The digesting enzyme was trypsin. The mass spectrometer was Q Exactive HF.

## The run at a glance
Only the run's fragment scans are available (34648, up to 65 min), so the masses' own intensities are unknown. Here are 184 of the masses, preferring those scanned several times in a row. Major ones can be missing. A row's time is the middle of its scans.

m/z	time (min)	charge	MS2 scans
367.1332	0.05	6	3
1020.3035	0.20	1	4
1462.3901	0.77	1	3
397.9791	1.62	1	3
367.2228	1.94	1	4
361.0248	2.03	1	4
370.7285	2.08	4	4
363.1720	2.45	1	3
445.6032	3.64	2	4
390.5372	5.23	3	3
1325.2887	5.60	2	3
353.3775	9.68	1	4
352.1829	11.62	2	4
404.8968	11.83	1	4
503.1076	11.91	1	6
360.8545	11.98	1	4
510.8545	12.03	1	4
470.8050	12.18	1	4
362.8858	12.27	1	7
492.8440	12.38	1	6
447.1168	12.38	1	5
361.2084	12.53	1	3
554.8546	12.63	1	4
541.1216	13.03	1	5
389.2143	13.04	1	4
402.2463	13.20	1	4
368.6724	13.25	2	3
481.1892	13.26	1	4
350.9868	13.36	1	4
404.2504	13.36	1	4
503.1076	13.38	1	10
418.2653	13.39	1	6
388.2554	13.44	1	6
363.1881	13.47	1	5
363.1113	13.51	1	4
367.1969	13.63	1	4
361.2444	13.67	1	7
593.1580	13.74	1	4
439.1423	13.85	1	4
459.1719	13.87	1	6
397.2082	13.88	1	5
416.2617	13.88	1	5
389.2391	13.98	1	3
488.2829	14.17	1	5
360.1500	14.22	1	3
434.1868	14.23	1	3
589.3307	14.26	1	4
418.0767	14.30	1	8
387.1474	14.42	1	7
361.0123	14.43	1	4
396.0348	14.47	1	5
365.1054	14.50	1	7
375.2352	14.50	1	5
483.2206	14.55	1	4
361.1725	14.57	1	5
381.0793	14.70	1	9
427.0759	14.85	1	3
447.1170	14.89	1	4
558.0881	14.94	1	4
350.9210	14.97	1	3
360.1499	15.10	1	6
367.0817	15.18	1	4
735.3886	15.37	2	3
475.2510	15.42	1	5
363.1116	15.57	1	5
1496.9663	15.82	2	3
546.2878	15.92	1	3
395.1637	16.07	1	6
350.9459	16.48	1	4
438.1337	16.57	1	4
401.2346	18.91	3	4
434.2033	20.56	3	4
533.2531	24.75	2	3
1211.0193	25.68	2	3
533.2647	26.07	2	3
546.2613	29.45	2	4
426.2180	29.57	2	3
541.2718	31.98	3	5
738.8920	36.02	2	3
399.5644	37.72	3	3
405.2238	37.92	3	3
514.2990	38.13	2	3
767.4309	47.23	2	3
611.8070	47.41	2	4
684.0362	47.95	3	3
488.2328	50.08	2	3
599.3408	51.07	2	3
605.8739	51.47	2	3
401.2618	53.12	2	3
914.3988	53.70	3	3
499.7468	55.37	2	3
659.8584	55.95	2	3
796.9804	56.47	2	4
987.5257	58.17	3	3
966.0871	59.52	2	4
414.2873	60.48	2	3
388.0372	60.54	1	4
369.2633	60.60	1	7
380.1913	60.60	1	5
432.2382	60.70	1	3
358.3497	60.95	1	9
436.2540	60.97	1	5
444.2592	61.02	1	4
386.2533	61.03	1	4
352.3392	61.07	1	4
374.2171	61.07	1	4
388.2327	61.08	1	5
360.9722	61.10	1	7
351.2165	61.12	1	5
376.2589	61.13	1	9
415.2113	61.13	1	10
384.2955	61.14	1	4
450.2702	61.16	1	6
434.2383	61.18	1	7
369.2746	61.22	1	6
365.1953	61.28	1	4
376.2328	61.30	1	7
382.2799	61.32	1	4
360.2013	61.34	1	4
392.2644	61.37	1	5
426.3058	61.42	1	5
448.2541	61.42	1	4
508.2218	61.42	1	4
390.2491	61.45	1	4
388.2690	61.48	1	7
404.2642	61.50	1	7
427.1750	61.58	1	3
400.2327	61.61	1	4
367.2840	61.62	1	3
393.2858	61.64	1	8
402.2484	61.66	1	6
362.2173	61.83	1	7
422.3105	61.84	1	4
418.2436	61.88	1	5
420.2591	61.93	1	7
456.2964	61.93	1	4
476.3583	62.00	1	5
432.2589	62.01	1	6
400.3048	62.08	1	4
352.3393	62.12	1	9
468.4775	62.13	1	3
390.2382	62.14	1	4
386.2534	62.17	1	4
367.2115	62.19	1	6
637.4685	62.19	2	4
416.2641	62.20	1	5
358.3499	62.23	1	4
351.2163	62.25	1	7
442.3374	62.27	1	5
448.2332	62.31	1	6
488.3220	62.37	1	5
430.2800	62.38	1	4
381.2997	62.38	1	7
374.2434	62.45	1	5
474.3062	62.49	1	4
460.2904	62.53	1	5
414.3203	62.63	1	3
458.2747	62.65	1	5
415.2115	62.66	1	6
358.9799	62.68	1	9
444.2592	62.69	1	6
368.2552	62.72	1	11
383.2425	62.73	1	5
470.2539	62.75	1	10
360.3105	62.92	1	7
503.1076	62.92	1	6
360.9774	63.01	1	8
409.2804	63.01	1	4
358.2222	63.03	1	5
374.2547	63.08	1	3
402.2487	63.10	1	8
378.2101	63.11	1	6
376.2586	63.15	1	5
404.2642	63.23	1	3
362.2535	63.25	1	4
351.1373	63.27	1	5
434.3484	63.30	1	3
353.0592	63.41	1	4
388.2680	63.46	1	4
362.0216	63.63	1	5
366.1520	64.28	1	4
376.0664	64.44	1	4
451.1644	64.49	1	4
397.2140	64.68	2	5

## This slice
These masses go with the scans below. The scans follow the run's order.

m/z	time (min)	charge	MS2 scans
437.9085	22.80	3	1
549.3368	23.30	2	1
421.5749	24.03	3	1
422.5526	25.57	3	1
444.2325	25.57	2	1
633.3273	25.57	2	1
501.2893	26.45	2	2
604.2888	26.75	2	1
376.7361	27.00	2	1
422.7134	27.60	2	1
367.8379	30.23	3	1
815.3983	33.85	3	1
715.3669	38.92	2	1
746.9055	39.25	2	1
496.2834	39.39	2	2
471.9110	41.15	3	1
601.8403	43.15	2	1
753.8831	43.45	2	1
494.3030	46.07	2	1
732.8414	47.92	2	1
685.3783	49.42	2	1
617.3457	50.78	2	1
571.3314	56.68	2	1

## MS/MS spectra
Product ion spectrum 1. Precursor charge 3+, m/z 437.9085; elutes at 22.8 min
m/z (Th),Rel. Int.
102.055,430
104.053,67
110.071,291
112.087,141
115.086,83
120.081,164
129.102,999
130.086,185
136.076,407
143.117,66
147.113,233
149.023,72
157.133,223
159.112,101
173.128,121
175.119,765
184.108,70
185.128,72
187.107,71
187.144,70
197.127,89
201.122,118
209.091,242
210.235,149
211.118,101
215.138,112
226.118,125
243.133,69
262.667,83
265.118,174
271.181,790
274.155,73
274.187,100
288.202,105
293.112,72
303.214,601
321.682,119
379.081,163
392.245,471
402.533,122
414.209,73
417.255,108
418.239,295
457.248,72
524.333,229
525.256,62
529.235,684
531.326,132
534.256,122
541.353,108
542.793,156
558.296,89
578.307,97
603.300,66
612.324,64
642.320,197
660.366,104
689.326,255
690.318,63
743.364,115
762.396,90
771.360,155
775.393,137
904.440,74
Sequence: ARGEDIEPLRR, 99%
Fragment ions:
271.181 y4(2+)
175.119 y1
529.235 b5
392.245 y6(2+)
102.055 imm(E)
524.333 y4-NH3
642.320 b6
265.118 b5(2+)
542.793 y9(2+)
771.360 b7
112.087 imm(R-NH3)
743.364 a7
541.353 y4
211.118 b2-NH3
262.667 y4-NH3(2+)
414.209 b4
612.324 y10-NH3(2+)

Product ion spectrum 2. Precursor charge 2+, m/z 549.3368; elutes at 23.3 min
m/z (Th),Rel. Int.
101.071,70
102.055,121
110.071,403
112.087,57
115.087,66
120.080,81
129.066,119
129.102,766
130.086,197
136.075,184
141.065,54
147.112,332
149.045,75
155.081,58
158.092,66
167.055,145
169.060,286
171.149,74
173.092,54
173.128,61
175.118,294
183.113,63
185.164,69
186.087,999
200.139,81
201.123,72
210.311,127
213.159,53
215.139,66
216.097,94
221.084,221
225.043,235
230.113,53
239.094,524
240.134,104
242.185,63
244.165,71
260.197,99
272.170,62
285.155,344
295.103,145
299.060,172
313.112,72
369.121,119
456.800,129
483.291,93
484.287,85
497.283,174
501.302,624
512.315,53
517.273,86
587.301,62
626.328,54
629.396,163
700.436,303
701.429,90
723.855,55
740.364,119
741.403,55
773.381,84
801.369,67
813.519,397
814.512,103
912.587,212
Sequence: GQVLAKPGSIK, 99%
Fragment ions:
186.087 b2
129.102 y1-H2O
501.302 y5
813.519 y8
285.155 b3
147.112 y1
700.436 y7
169.060 b2-NH3
912.587 y9
130.086 y1-NH3
629.396 y6
456.800 y9(2+)
260.197 y2
483.291 y5-H2O
200.139 AK internal
201.123 SI internal
101.071 imm(Q)
185.164 VL-CO internal
158.092 a2
183.113 SI-H2O internal
242.185 y2-H2O
173.128 SI-CO internal
155.081 PG internal
512.315 y10-NH3(2+)
213.159 VL internal

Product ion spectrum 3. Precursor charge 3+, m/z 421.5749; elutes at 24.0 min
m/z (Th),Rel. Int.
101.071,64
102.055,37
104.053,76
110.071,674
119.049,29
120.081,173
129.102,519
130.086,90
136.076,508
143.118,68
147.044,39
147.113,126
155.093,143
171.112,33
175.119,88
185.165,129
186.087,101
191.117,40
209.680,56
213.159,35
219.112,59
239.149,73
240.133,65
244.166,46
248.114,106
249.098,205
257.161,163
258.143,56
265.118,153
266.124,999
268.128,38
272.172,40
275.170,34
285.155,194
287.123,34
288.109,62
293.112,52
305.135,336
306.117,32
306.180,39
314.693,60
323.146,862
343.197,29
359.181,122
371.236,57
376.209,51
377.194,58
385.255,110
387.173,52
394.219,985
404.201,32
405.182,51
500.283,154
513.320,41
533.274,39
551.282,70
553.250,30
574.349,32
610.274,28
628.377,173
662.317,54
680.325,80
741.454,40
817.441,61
Sequence: KFAVDQGKLEK, 90%
Fragment ions:
129.102 y1-H2O
120.081 imm(F)
147.113 y1
130.086 y1-NH3
101.071 imm(Q)
817.441 y7
371.236 y3-H2O
258.143 y2-H2O
102.055 imm(E)
574.349 y5
343.197 y6-NH3(2+)

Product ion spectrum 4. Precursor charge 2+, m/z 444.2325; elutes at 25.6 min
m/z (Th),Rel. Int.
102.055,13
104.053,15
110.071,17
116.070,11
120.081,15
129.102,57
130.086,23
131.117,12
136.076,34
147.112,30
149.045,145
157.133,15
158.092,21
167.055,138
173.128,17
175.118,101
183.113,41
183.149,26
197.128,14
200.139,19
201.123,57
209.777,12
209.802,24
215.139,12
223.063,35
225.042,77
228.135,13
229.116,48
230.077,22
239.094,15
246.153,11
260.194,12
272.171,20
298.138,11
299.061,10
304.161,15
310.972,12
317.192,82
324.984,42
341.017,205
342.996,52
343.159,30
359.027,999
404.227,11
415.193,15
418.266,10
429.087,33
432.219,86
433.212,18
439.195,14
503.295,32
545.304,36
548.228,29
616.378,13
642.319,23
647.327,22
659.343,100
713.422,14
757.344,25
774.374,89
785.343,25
Sequence: LDNLDAAR, 99%
Fragment ions:
175.118 y1
659.343 y6
774.374 y7
432.219 y4
317.192 y3
201.123 a2
229.116 b2
545.304 y5
343.159 b3
757.344 y7-NH3
642.319 b6
158.092 y1-NH3
415.193 y4-NH3
246.153 y2

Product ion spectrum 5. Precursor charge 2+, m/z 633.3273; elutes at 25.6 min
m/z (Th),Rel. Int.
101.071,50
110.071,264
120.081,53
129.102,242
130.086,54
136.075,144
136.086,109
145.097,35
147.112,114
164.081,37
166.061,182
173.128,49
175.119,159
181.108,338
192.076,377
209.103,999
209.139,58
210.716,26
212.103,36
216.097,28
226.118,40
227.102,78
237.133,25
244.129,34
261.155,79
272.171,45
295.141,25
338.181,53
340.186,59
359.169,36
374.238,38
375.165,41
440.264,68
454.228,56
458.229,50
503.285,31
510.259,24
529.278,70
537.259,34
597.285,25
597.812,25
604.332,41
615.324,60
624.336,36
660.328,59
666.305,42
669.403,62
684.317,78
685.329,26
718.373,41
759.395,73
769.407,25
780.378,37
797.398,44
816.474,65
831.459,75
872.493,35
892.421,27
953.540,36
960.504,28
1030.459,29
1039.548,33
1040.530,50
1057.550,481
Sequence: AHPELNTELNK, 99%
Fragment ions:
209.103 b2
1057.550 y9
181.108 a2
110.071 imm(H)
129.102 y1-H2O
147.112 y1
261.155 y2
684.317 PELNTE internal
227.102 PE internal
831.459 y7
529.278 y9(2+)
340.186 PEL internal
454.228 PELN internal
130.086 y1-NH3
1040.530 y9-NH3
604.332 y5
718.373 y6
374.238 y3
244.129 y2-NH3
1039.548 y9-H2O
503.285 y4
216.097 NT internal
960.504 y8
892.421 b8
597.812 y10(2+)

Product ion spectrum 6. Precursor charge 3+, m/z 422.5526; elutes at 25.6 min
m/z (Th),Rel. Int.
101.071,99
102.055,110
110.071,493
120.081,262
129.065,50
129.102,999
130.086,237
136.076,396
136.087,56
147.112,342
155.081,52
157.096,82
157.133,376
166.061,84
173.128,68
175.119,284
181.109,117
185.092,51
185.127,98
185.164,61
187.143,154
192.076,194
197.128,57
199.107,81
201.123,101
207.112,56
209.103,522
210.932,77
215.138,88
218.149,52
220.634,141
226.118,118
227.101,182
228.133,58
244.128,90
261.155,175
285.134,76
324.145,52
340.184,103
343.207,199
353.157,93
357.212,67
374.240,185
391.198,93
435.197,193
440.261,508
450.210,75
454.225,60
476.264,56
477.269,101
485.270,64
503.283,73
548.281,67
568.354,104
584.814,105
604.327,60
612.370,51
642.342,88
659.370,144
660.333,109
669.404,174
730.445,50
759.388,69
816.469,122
Same neutral mass as scan 5, in a different charge state and at about the same time. The peaks in common include scan 5's b2, y1, y2, y3, y4 and y5.
Sequence: AHPELNTELNK, 99%
Fragment ions:
129.102 y1-H2O
209.103 b2
110.071 imm(H)
147.112 y1
130.086 y1-NH3
435.197 b4
374.240 y3
261.155 y2
181.109 a2
102.055 imm(E)
340.184 PEL internal
244.128 y2-NH3
503.283 y4
357.212 y3-NH3
548.281 b5
485.270 y4-H2O
604.327 y5
454.225 PELN internal

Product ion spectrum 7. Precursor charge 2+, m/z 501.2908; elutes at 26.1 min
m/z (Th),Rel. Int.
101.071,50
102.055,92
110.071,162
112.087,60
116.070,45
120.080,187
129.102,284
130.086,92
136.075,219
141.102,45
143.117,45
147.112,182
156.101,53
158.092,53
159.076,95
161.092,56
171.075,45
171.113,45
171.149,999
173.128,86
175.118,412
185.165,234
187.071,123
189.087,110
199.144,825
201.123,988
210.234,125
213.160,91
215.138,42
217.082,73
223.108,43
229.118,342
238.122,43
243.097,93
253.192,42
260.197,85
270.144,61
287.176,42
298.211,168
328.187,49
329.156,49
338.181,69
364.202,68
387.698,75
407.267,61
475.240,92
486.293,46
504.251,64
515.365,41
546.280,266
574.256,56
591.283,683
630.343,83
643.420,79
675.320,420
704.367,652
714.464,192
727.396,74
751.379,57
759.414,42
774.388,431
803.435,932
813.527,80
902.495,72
Sequence: VVVLSNTNR, 99%
Fragment ions:
171.149 a2
201.123 LS internal
803.435 y7
199.144 b2
591.283 y5
704.367 y6
175.118 y1
185.165 VL-CO internal
298.211 b3
213.160 VL internal
173.128 LS-CO internal
902.495 y8
504.251 y4
112.087 imm(R-NH3)
574.256 y5-NH3
158.092 y1-NH3
Another precursor seems to contribute: DIVEAHYR [z=2] - b2 229.118, b3 328.187, y2 338.181, y3 475.240, y4 546.280, y5 675.320, y6 774.388

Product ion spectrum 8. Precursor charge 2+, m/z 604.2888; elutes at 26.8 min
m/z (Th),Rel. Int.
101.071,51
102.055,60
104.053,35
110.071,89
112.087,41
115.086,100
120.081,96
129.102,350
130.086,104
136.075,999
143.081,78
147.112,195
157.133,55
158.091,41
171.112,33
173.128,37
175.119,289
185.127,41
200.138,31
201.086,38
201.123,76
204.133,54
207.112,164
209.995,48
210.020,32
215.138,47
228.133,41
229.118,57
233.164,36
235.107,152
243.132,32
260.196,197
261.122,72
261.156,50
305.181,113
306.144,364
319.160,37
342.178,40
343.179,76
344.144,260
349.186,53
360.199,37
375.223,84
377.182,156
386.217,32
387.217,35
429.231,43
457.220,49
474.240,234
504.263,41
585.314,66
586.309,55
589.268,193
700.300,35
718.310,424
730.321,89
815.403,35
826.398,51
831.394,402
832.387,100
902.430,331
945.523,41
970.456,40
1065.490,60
Sequence: AAYAIEDNGQR, 99%
Fragment ions:
136.075 imm(Y)
718.310 y6
831.394 y7
306.144 b3
902.430 y8
175.119 y1
474.240 y4
589.268 y5
207.112 AY-CO internal
377.182 b4
235.107 AY internal
115.086 a2
143.081 b2
1065.490 y9
102.055 imm(E)
157.133 AI-CO internal
349.186 a4
101.071 imm(Q)
215.138 IE-CO internal
185.127 AI internal
112.087 imm(R-NH3)
158.091 y1-NH3
360.199 y3
700.300 y6-H2O
243.132 IE internal

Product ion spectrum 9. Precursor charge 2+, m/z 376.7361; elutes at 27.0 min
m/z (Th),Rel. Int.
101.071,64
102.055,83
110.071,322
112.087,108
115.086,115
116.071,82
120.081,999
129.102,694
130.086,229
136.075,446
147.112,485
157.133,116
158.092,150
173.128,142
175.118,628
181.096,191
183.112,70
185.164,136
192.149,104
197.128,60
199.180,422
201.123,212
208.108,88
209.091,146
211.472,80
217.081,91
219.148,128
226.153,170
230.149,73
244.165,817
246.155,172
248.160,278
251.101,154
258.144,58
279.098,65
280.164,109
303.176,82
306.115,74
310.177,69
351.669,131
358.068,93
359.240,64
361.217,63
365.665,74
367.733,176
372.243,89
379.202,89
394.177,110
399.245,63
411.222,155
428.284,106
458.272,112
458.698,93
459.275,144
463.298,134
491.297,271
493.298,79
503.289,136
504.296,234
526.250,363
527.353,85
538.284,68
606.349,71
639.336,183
Sequence: QPVAIPK, 98%
Fragment ions:
244.165 y2
129.102 y1-H2O
147.112 y1
491.297 b5-H2O
130.086 y1-NH3
367.733 precursor-H2O(2+)
226.153 y2-H2O
209.091 b2-NH3
428.284 y4
379.202 b4-NH3
208.108 b2-H2O
527.353 y5
101.071 a1

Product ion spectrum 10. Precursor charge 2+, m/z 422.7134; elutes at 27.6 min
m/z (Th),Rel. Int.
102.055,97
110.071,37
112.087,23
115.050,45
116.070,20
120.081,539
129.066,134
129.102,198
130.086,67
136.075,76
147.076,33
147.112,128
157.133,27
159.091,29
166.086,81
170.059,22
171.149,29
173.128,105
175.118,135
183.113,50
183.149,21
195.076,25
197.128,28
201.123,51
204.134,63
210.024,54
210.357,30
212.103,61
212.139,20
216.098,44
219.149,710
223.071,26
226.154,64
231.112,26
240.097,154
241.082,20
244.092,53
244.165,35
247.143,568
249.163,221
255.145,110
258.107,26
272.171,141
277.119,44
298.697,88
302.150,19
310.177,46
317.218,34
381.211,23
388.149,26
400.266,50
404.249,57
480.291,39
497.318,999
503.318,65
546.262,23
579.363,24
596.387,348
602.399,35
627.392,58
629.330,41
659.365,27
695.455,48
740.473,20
Sequence: TNFTAYK, 90%
Fragment ions:
120.081 imm(F)
129.102 y1-H2O
147.112 y1
136.075 imm(Y)
130.086 y1-NH3
310.177 y2
216.098 b2
629.330 y5
381.211 y3
Another precursor seems to contribute: FVVPKPR [z=2] - y1 175.118, b2 247.143, y2 272.171, y3 400.266, y4 497.318, y5 596.387, y6 695.455

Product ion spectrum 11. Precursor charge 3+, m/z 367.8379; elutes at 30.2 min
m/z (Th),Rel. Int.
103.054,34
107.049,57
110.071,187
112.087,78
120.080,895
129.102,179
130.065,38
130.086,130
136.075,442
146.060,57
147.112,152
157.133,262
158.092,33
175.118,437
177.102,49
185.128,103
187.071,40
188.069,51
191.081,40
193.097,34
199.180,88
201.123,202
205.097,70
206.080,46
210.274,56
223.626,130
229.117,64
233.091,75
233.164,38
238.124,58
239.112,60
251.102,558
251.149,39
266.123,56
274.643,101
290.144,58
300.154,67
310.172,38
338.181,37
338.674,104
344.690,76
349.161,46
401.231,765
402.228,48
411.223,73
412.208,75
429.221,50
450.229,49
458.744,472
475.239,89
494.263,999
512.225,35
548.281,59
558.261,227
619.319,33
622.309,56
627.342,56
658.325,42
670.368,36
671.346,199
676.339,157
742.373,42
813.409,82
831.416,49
Sequence: DYFGAHTYK, 99%
Fragment ions:
120.080 imm(F)
251.102 a2
136.075 imm(Y)
110.071 imm(H)
129.102 y1-H2O
676.339 y6
147.112 y1
130.086 y1-NH3
338.674 y6(2+)
274.643 y4(2+)
412.208 y7(2+)
411.223 y3
548.281 y4
266.123 GAH internal
658.325 y6-H2O
310.172 y2
619.319 y5

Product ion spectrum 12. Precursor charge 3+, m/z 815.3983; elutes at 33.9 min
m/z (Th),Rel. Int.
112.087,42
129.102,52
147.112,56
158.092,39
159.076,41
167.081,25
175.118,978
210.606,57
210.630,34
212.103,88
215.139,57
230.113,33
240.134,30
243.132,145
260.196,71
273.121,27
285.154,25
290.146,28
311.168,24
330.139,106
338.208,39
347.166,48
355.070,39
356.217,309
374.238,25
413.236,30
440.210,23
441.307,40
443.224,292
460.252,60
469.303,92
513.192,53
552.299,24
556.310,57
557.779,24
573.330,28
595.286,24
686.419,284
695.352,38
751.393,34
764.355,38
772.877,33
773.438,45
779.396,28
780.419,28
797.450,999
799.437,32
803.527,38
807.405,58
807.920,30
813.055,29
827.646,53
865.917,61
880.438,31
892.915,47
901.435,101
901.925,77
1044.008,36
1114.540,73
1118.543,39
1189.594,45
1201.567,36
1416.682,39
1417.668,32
Sequence: ASAENGIASVQTNSPHEAQYEIK, 99%
Fragment ions:
901.435 y16(2+)
212.103 b3-H2O
1114.540 y9
260.196 y2
865.917 y15(2+)
147.112 y1
513.192 b6-NH3
129.102 y1-H2O
892.915 y16-NH3(2+)
159.076 b2
1416.682 y12
764.355 y13-NH3(2+)
751.393 y6
230.113 b3
880.438 y7
552.299 y4
557.779 y9(2+)

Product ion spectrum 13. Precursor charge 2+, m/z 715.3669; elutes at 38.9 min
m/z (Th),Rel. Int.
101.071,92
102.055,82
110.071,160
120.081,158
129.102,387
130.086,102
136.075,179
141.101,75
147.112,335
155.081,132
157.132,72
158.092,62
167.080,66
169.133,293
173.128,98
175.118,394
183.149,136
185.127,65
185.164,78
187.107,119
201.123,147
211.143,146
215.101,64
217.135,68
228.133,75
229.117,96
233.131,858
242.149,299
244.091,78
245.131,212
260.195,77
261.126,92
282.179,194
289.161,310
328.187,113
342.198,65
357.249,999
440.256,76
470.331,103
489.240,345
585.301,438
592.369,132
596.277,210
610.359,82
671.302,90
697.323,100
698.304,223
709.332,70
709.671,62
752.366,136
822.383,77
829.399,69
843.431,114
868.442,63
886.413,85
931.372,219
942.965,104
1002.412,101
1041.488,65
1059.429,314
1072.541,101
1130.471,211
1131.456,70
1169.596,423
Sequence: M[Oxidation]IPGFEEGLVGHK, 90%
Fragment ions:
233.131 a2
585.301 y11(2+)
1169.596 y11
129.102 y1-H2O
147.112 y1
110.071 imm(H)
120.081 imm(F)
130.086 y1-NH3
1072.541 y10
261.126 b2
102.055 imm(E)
610.359 y6
440.256 y4
868.442 y8

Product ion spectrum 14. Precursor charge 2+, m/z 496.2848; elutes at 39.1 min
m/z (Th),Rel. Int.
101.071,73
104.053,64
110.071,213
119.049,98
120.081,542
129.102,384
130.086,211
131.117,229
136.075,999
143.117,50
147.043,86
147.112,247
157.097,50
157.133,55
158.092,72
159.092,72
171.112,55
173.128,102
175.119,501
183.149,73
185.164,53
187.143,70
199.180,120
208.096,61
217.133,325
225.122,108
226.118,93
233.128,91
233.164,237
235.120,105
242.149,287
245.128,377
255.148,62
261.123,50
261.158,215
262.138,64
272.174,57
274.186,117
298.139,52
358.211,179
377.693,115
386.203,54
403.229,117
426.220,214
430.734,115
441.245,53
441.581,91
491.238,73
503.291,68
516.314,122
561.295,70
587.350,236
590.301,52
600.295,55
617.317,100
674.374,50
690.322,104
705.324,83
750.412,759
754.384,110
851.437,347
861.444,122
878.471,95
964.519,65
Sequence: IQYAILDR, 90%
Fragment ions:
136.075 imm(Y)
750.412 y6
175.119 y1
242.149 b2
587.350 y5
861.444 y7-NH3
516.314 y4
403.229 y3
430.734 y7-H2O(2+)
225.122 b2-NH3
878.471 y7
101.071 imm(Q)
158.092 y1-NH3
386.203 y3-NH3

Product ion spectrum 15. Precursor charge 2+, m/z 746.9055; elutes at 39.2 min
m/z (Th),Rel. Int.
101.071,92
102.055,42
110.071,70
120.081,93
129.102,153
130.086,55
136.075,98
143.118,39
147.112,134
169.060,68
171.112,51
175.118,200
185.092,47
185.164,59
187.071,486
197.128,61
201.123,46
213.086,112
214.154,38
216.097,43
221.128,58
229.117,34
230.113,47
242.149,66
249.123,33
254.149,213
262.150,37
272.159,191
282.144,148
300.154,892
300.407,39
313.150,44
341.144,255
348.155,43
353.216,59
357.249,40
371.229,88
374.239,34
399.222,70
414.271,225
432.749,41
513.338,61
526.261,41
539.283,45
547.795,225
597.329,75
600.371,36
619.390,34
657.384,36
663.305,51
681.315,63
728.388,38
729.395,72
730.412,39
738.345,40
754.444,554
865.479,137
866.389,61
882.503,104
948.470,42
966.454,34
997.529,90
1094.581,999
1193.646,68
Sequence: EGIVPDQPGSVGPIK, 99%
Fragment ions:
1094.581 y11
300.154 b3
754.444 y8
187.071 b2
341.144 PDQ internal
414.271 y4
547.795 y11(2+)
254.149 VGP internal
272.159 a3
129.102 y1-H2O
282.144 b3-H2O
865.479 y9-NH3
147.112 y1
213.086 PD internal
882.503 y9
101.071 imm(Q)
997.529 y10
371.229 a4
597.329 y12(2+)
399.222 b4
1193.646 y12
169.060 b2-H2O
197.128 VP internal
513.338 y5
130.086 y1-NH3
171.112 GI internal
185.092 PD-CO internal
539.283 y11-NH3(2+)
102.055 a1
432.749 y9-H2O(2+)
357.249 y3
143.118 GI-CO internal
600.371 y6

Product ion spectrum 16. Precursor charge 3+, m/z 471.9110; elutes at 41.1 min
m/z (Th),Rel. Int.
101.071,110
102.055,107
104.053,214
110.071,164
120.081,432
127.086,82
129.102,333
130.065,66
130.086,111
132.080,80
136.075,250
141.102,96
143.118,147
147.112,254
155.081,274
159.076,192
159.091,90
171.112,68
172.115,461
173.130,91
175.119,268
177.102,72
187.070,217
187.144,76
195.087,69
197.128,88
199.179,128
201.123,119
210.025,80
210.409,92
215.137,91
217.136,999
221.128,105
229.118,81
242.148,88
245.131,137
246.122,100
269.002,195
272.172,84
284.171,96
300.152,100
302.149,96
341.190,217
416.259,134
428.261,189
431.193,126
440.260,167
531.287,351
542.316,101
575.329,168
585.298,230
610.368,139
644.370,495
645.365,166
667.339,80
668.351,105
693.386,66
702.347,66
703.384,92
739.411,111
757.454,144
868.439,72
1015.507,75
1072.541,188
Compared with scan 13, the neutral mass is about 16.01 Da lighter. Shared peaks include that scan's y1, y4, y6, y8, y10 and y11(2+).
Sequence: MIPGFEEGLVGHK, 99%
Fragment ions:
217.136 a2
120.081 imm(F)
129.102 y1-H2O
147.112 y1
585.298 y11(2+)
341.190 y3
104.053 imm(M)
1072.541 y10
440.260 y4
110.071 imm(H)
610.368 y6
245.131 b2
431.193 PGFE internal
130.086 y1-NH3
739.411 y7
102.055 imm(E)
300.152 EGL internal
302.149 PGF internal
284.171 y2
1015.507 y9
868.439 y8

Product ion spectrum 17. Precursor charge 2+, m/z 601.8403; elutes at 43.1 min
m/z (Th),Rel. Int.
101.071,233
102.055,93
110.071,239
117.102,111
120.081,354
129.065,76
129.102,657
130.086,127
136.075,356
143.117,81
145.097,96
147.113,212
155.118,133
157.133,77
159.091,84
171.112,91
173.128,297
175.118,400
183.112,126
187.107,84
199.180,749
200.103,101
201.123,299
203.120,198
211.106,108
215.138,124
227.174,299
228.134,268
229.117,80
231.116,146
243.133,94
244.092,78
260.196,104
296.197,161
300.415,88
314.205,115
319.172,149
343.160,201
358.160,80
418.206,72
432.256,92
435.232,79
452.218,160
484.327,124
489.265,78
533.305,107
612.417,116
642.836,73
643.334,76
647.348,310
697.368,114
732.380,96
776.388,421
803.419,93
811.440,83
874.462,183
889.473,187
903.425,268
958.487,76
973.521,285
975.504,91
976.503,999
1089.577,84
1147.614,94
Sequence: LLSLENTISGR, 99%
Fragment ions:
976.503 y9
199.180 a2
776.388 y7
175.118 y1
647.348 y6
227.174 b2
889.473 y8
296.197 b3-H2O
319.172 y3
314.205 b3
533.305 y5
102.055 imm(E)
432.256 y4
1089.577 y10
958.487 y9-H2O

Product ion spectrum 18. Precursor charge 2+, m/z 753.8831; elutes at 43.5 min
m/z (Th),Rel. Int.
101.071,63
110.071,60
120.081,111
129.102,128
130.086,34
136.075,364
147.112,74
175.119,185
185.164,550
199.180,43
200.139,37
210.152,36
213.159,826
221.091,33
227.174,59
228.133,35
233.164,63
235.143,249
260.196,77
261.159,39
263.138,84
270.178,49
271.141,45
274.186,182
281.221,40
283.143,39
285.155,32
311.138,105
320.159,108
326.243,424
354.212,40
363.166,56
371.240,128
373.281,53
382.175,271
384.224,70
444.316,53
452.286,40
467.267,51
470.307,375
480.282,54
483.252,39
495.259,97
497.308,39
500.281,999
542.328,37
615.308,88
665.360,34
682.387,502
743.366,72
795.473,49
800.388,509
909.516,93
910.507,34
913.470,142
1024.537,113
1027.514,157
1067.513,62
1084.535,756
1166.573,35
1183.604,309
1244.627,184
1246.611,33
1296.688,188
Sequence: VYGYN[Deamidated]NIPDVPVR, 85%; alternatively VYGYNN[Deamidated]IPDVPVR, 10%
Too few site-determining ions to place the modification firmly.
Fragment ions for the first candidate:
682.387 y6
470.307 y4
136.075 imm(Y)
235.143 a2
175.119 y1
1244.627 y11
274.186 y2
371.240 y3
1024.537 y9
320.159 b3
909.516 y8
263.138 b2
795.473 y7
354.212 y3-NH3
665.360 y6-NH3

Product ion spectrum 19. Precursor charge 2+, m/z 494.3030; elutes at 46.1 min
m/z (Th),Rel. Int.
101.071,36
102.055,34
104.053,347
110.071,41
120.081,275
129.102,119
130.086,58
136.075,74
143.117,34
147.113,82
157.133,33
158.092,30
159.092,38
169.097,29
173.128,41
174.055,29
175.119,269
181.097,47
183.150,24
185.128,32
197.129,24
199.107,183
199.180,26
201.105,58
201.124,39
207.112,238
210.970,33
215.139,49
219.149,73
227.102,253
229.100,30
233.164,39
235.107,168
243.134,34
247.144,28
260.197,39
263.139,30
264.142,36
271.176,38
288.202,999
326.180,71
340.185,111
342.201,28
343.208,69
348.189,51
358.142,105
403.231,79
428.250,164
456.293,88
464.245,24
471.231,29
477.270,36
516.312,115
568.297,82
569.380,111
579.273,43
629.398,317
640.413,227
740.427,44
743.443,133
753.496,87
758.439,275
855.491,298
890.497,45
Sequence: SFIAIIPAR, 99%
Fragment ions:
120.081 imm(F)
175.119 y1
207.112 a2
640.413 y6
235.107 b2
569.380 y5
456.293 y4
753.496 y7
326.180 y3-NH3
343.208 y3
348.189 b3
158.092 y1-NH3
Another precursor seems to contribute: MPELIDIR [z=2] - b2 229.100, y2 288.202, b3 358.142, y3 403.231, y4 516.312, y5 629.398, y6 758.439, y7 855.491

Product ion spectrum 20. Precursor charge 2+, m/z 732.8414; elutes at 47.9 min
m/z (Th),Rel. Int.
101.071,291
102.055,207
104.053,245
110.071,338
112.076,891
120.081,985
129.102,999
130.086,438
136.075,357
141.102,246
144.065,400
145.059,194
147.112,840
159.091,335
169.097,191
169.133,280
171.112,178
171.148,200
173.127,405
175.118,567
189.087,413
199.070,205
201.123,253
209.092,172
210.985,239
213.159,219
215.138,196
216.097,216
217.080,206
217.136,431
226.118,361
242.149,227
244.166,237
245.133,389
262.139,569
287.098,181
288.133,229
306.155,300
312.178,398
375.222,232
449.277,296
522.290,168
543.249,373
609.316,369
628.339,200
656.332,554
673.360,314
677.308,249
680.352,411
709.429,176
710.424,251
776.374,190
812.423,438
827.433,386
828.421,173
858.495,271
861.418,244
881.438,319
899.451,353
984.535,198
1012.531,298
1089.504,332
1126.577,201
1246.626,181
Sequence: LMMPMSLSFDHR, 90%
Fragment ions:
120.081 imm(F)
175.118 y1
217.136 a2
312.178 y2
245.133 b2
110.071 imm(H)
1089.504 y9
104.053 imm(M)
861.418 y7

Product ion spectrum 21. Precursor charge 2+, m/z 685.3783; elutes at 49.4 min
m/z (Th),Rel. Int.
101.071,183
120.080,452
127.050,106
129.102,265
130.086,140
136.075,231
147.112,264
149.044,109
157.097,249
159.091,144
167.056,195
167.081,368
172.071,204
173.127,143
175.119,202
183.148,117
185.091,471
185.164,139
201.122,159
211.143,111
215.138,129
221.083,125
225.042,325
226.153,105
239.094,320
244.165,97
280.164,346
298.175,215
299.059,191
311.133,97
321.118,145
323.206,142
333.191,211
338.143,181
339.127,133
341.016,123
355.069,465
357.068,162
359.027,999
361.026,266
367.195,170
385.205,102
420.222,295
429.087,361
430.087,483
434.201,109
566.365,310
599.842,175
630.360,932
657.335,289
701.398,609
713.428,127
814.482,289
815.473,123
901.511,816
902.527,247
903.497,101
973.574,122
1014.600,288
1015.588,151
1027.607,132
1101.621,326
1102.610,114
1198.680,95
Sequence: GNPSISIAPLSWK, 99%
Fragment ions:
630.360 y5
901.511 y8
701.398 y6
280.164 PSI-H2O internal
1101.621 y10
420.222 y3
814.482 y7
1014.600 y9
129.102 y1-H2O
147.112 y1
298.175 PSI internal
333.191 y2
172.071 b2
338.143 b4-H2O
599.842 y11(2+)
159.091 imm(W)
130.086 y1-NH3
339.127 b4-NH3
385.205 PSIS internal
1198.680 y11

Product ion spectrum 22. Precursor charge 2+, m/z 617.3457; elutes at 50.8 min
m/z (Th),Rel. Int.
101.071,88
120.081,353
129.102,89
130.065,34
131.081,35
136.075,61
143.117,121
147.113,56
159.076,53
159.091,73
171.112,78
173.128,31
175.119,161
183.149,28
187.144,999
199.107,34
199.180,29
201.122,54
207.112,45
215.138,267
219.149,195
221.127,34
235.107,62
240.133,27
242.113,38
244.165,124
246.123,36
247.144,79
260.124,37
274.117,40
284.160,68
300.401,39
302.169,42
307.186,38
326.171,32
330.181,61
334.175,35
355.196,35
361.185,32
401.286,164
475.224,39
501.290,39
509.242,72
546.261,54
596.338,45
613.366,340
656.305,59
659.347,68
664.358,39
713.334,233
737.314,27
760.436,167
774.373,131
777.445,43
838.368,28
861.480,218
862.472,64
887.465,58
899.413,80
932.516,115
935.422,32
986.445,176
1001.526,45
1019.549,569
Sequence: TLSATFPDILR, 99%
Fragment ions:
187.144 a2
1019.549 y9
120.081 imm(F)
613.366 y5
215.138 b2
861.480 y7
760.436 y6
401.286 y3
175.119 y1
932.516 y8
284.160 b3-H2O
201.122 LS internal
159.076 SA internal
596.338 y5-NH3
302.169 b3
242.113 SAT-H2O internal
307.186 y5(2+)
260.124 SAT internal
355.196 b4-H2O
131.081 SA-CO internal
326.171 PDI internal
173.128 LS-CO internal
Another precursor seems to contribute: VFSWGFGGYGR [z=2] - b2 247.144, b3 334.175, y5 509.242, y7 713.334, y8 899.413, y9 986.445

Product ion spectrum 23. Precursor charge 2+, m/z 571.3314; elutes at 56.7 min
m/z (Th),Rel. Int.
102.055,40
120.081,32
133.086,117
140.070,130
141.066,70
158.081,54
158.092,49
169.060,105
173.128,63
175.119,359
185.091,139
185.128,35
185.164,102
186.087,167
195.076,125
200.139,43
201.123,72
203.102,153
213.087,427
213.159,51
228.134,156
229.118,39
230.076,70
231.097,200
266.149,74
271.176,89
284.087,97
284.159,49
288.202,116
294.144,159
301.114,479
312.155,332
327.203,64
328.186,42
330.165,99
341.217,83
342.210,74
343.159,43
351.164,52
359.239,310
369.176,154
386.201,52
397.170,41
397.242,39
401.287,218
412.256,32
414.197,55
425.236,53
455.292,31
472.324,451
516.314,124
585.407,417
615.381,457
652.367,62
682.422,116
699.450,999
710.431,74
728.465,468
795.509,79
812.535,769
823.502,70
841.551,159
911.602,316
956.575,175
Sequence: ANDLIVDLLR, 99%
Fragment ions:
301.114 b3
728.465 y6
615.381 y5
175.119 y1
401.287 y3
956.575 y8
186.087 b2
841.551 y7
516.314 y4
288.202 y2
169.060 b2-NH3
284.087 b3-NH3
271.176 y2-NH3
414.197 b4
386.201 a4
158.092 a2
343.159 NDL internal
328.186 IVD internal
397.170 b4-NH3
Another precursor seems to contribute: ETVLNLLALR [z=2] - b2 231.097, b3 330.165, y3 359.239, y4 472.324, y5 585.407, y6 699.450, y7 812.535, y8 911.602

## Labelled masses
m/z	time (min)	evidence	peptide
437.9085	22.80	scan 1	ARGEDIEPLRR
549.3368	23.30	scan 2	GQVLAKPGSIK
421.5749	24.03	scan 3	KFAVDQGKLEK
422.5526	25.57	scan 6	AHPELNTELNK
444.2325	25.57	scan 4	LDNLDAAR
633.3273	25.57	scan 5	AHPELNTELNK
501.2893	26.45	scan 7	VVVLSNTNR
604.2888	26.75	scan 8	AAYAIEDNGQR
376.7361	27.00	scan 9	QPVAIPK
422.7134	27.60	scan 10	TNFTAYK
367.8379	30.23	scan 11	DYFGAHTYK
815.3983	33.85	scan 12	ASAENGIASVQTNSPHEAQYEIK
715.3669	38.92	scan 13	M[Oxidation]IPGFEEGLVGHK
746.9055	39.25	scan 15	EGIVPDQPGSVGPIK
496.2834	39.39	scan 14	IQYAILDR
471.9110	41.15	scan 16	MIPGFEEGLVGHK
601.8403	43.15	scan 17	LLSLENTISGR
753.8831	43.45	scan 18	VYGYN[Deamidated]NIPDVPVR (site uncertain)
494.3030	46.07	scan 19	SFIAIIPAR
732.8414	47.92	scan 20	LMMPMSLSFDHR
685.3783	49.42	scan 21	GNPSISIAPLSWK
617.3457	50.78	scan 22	TLSATFPDILR
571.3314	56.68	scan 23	ANDLIVDLLR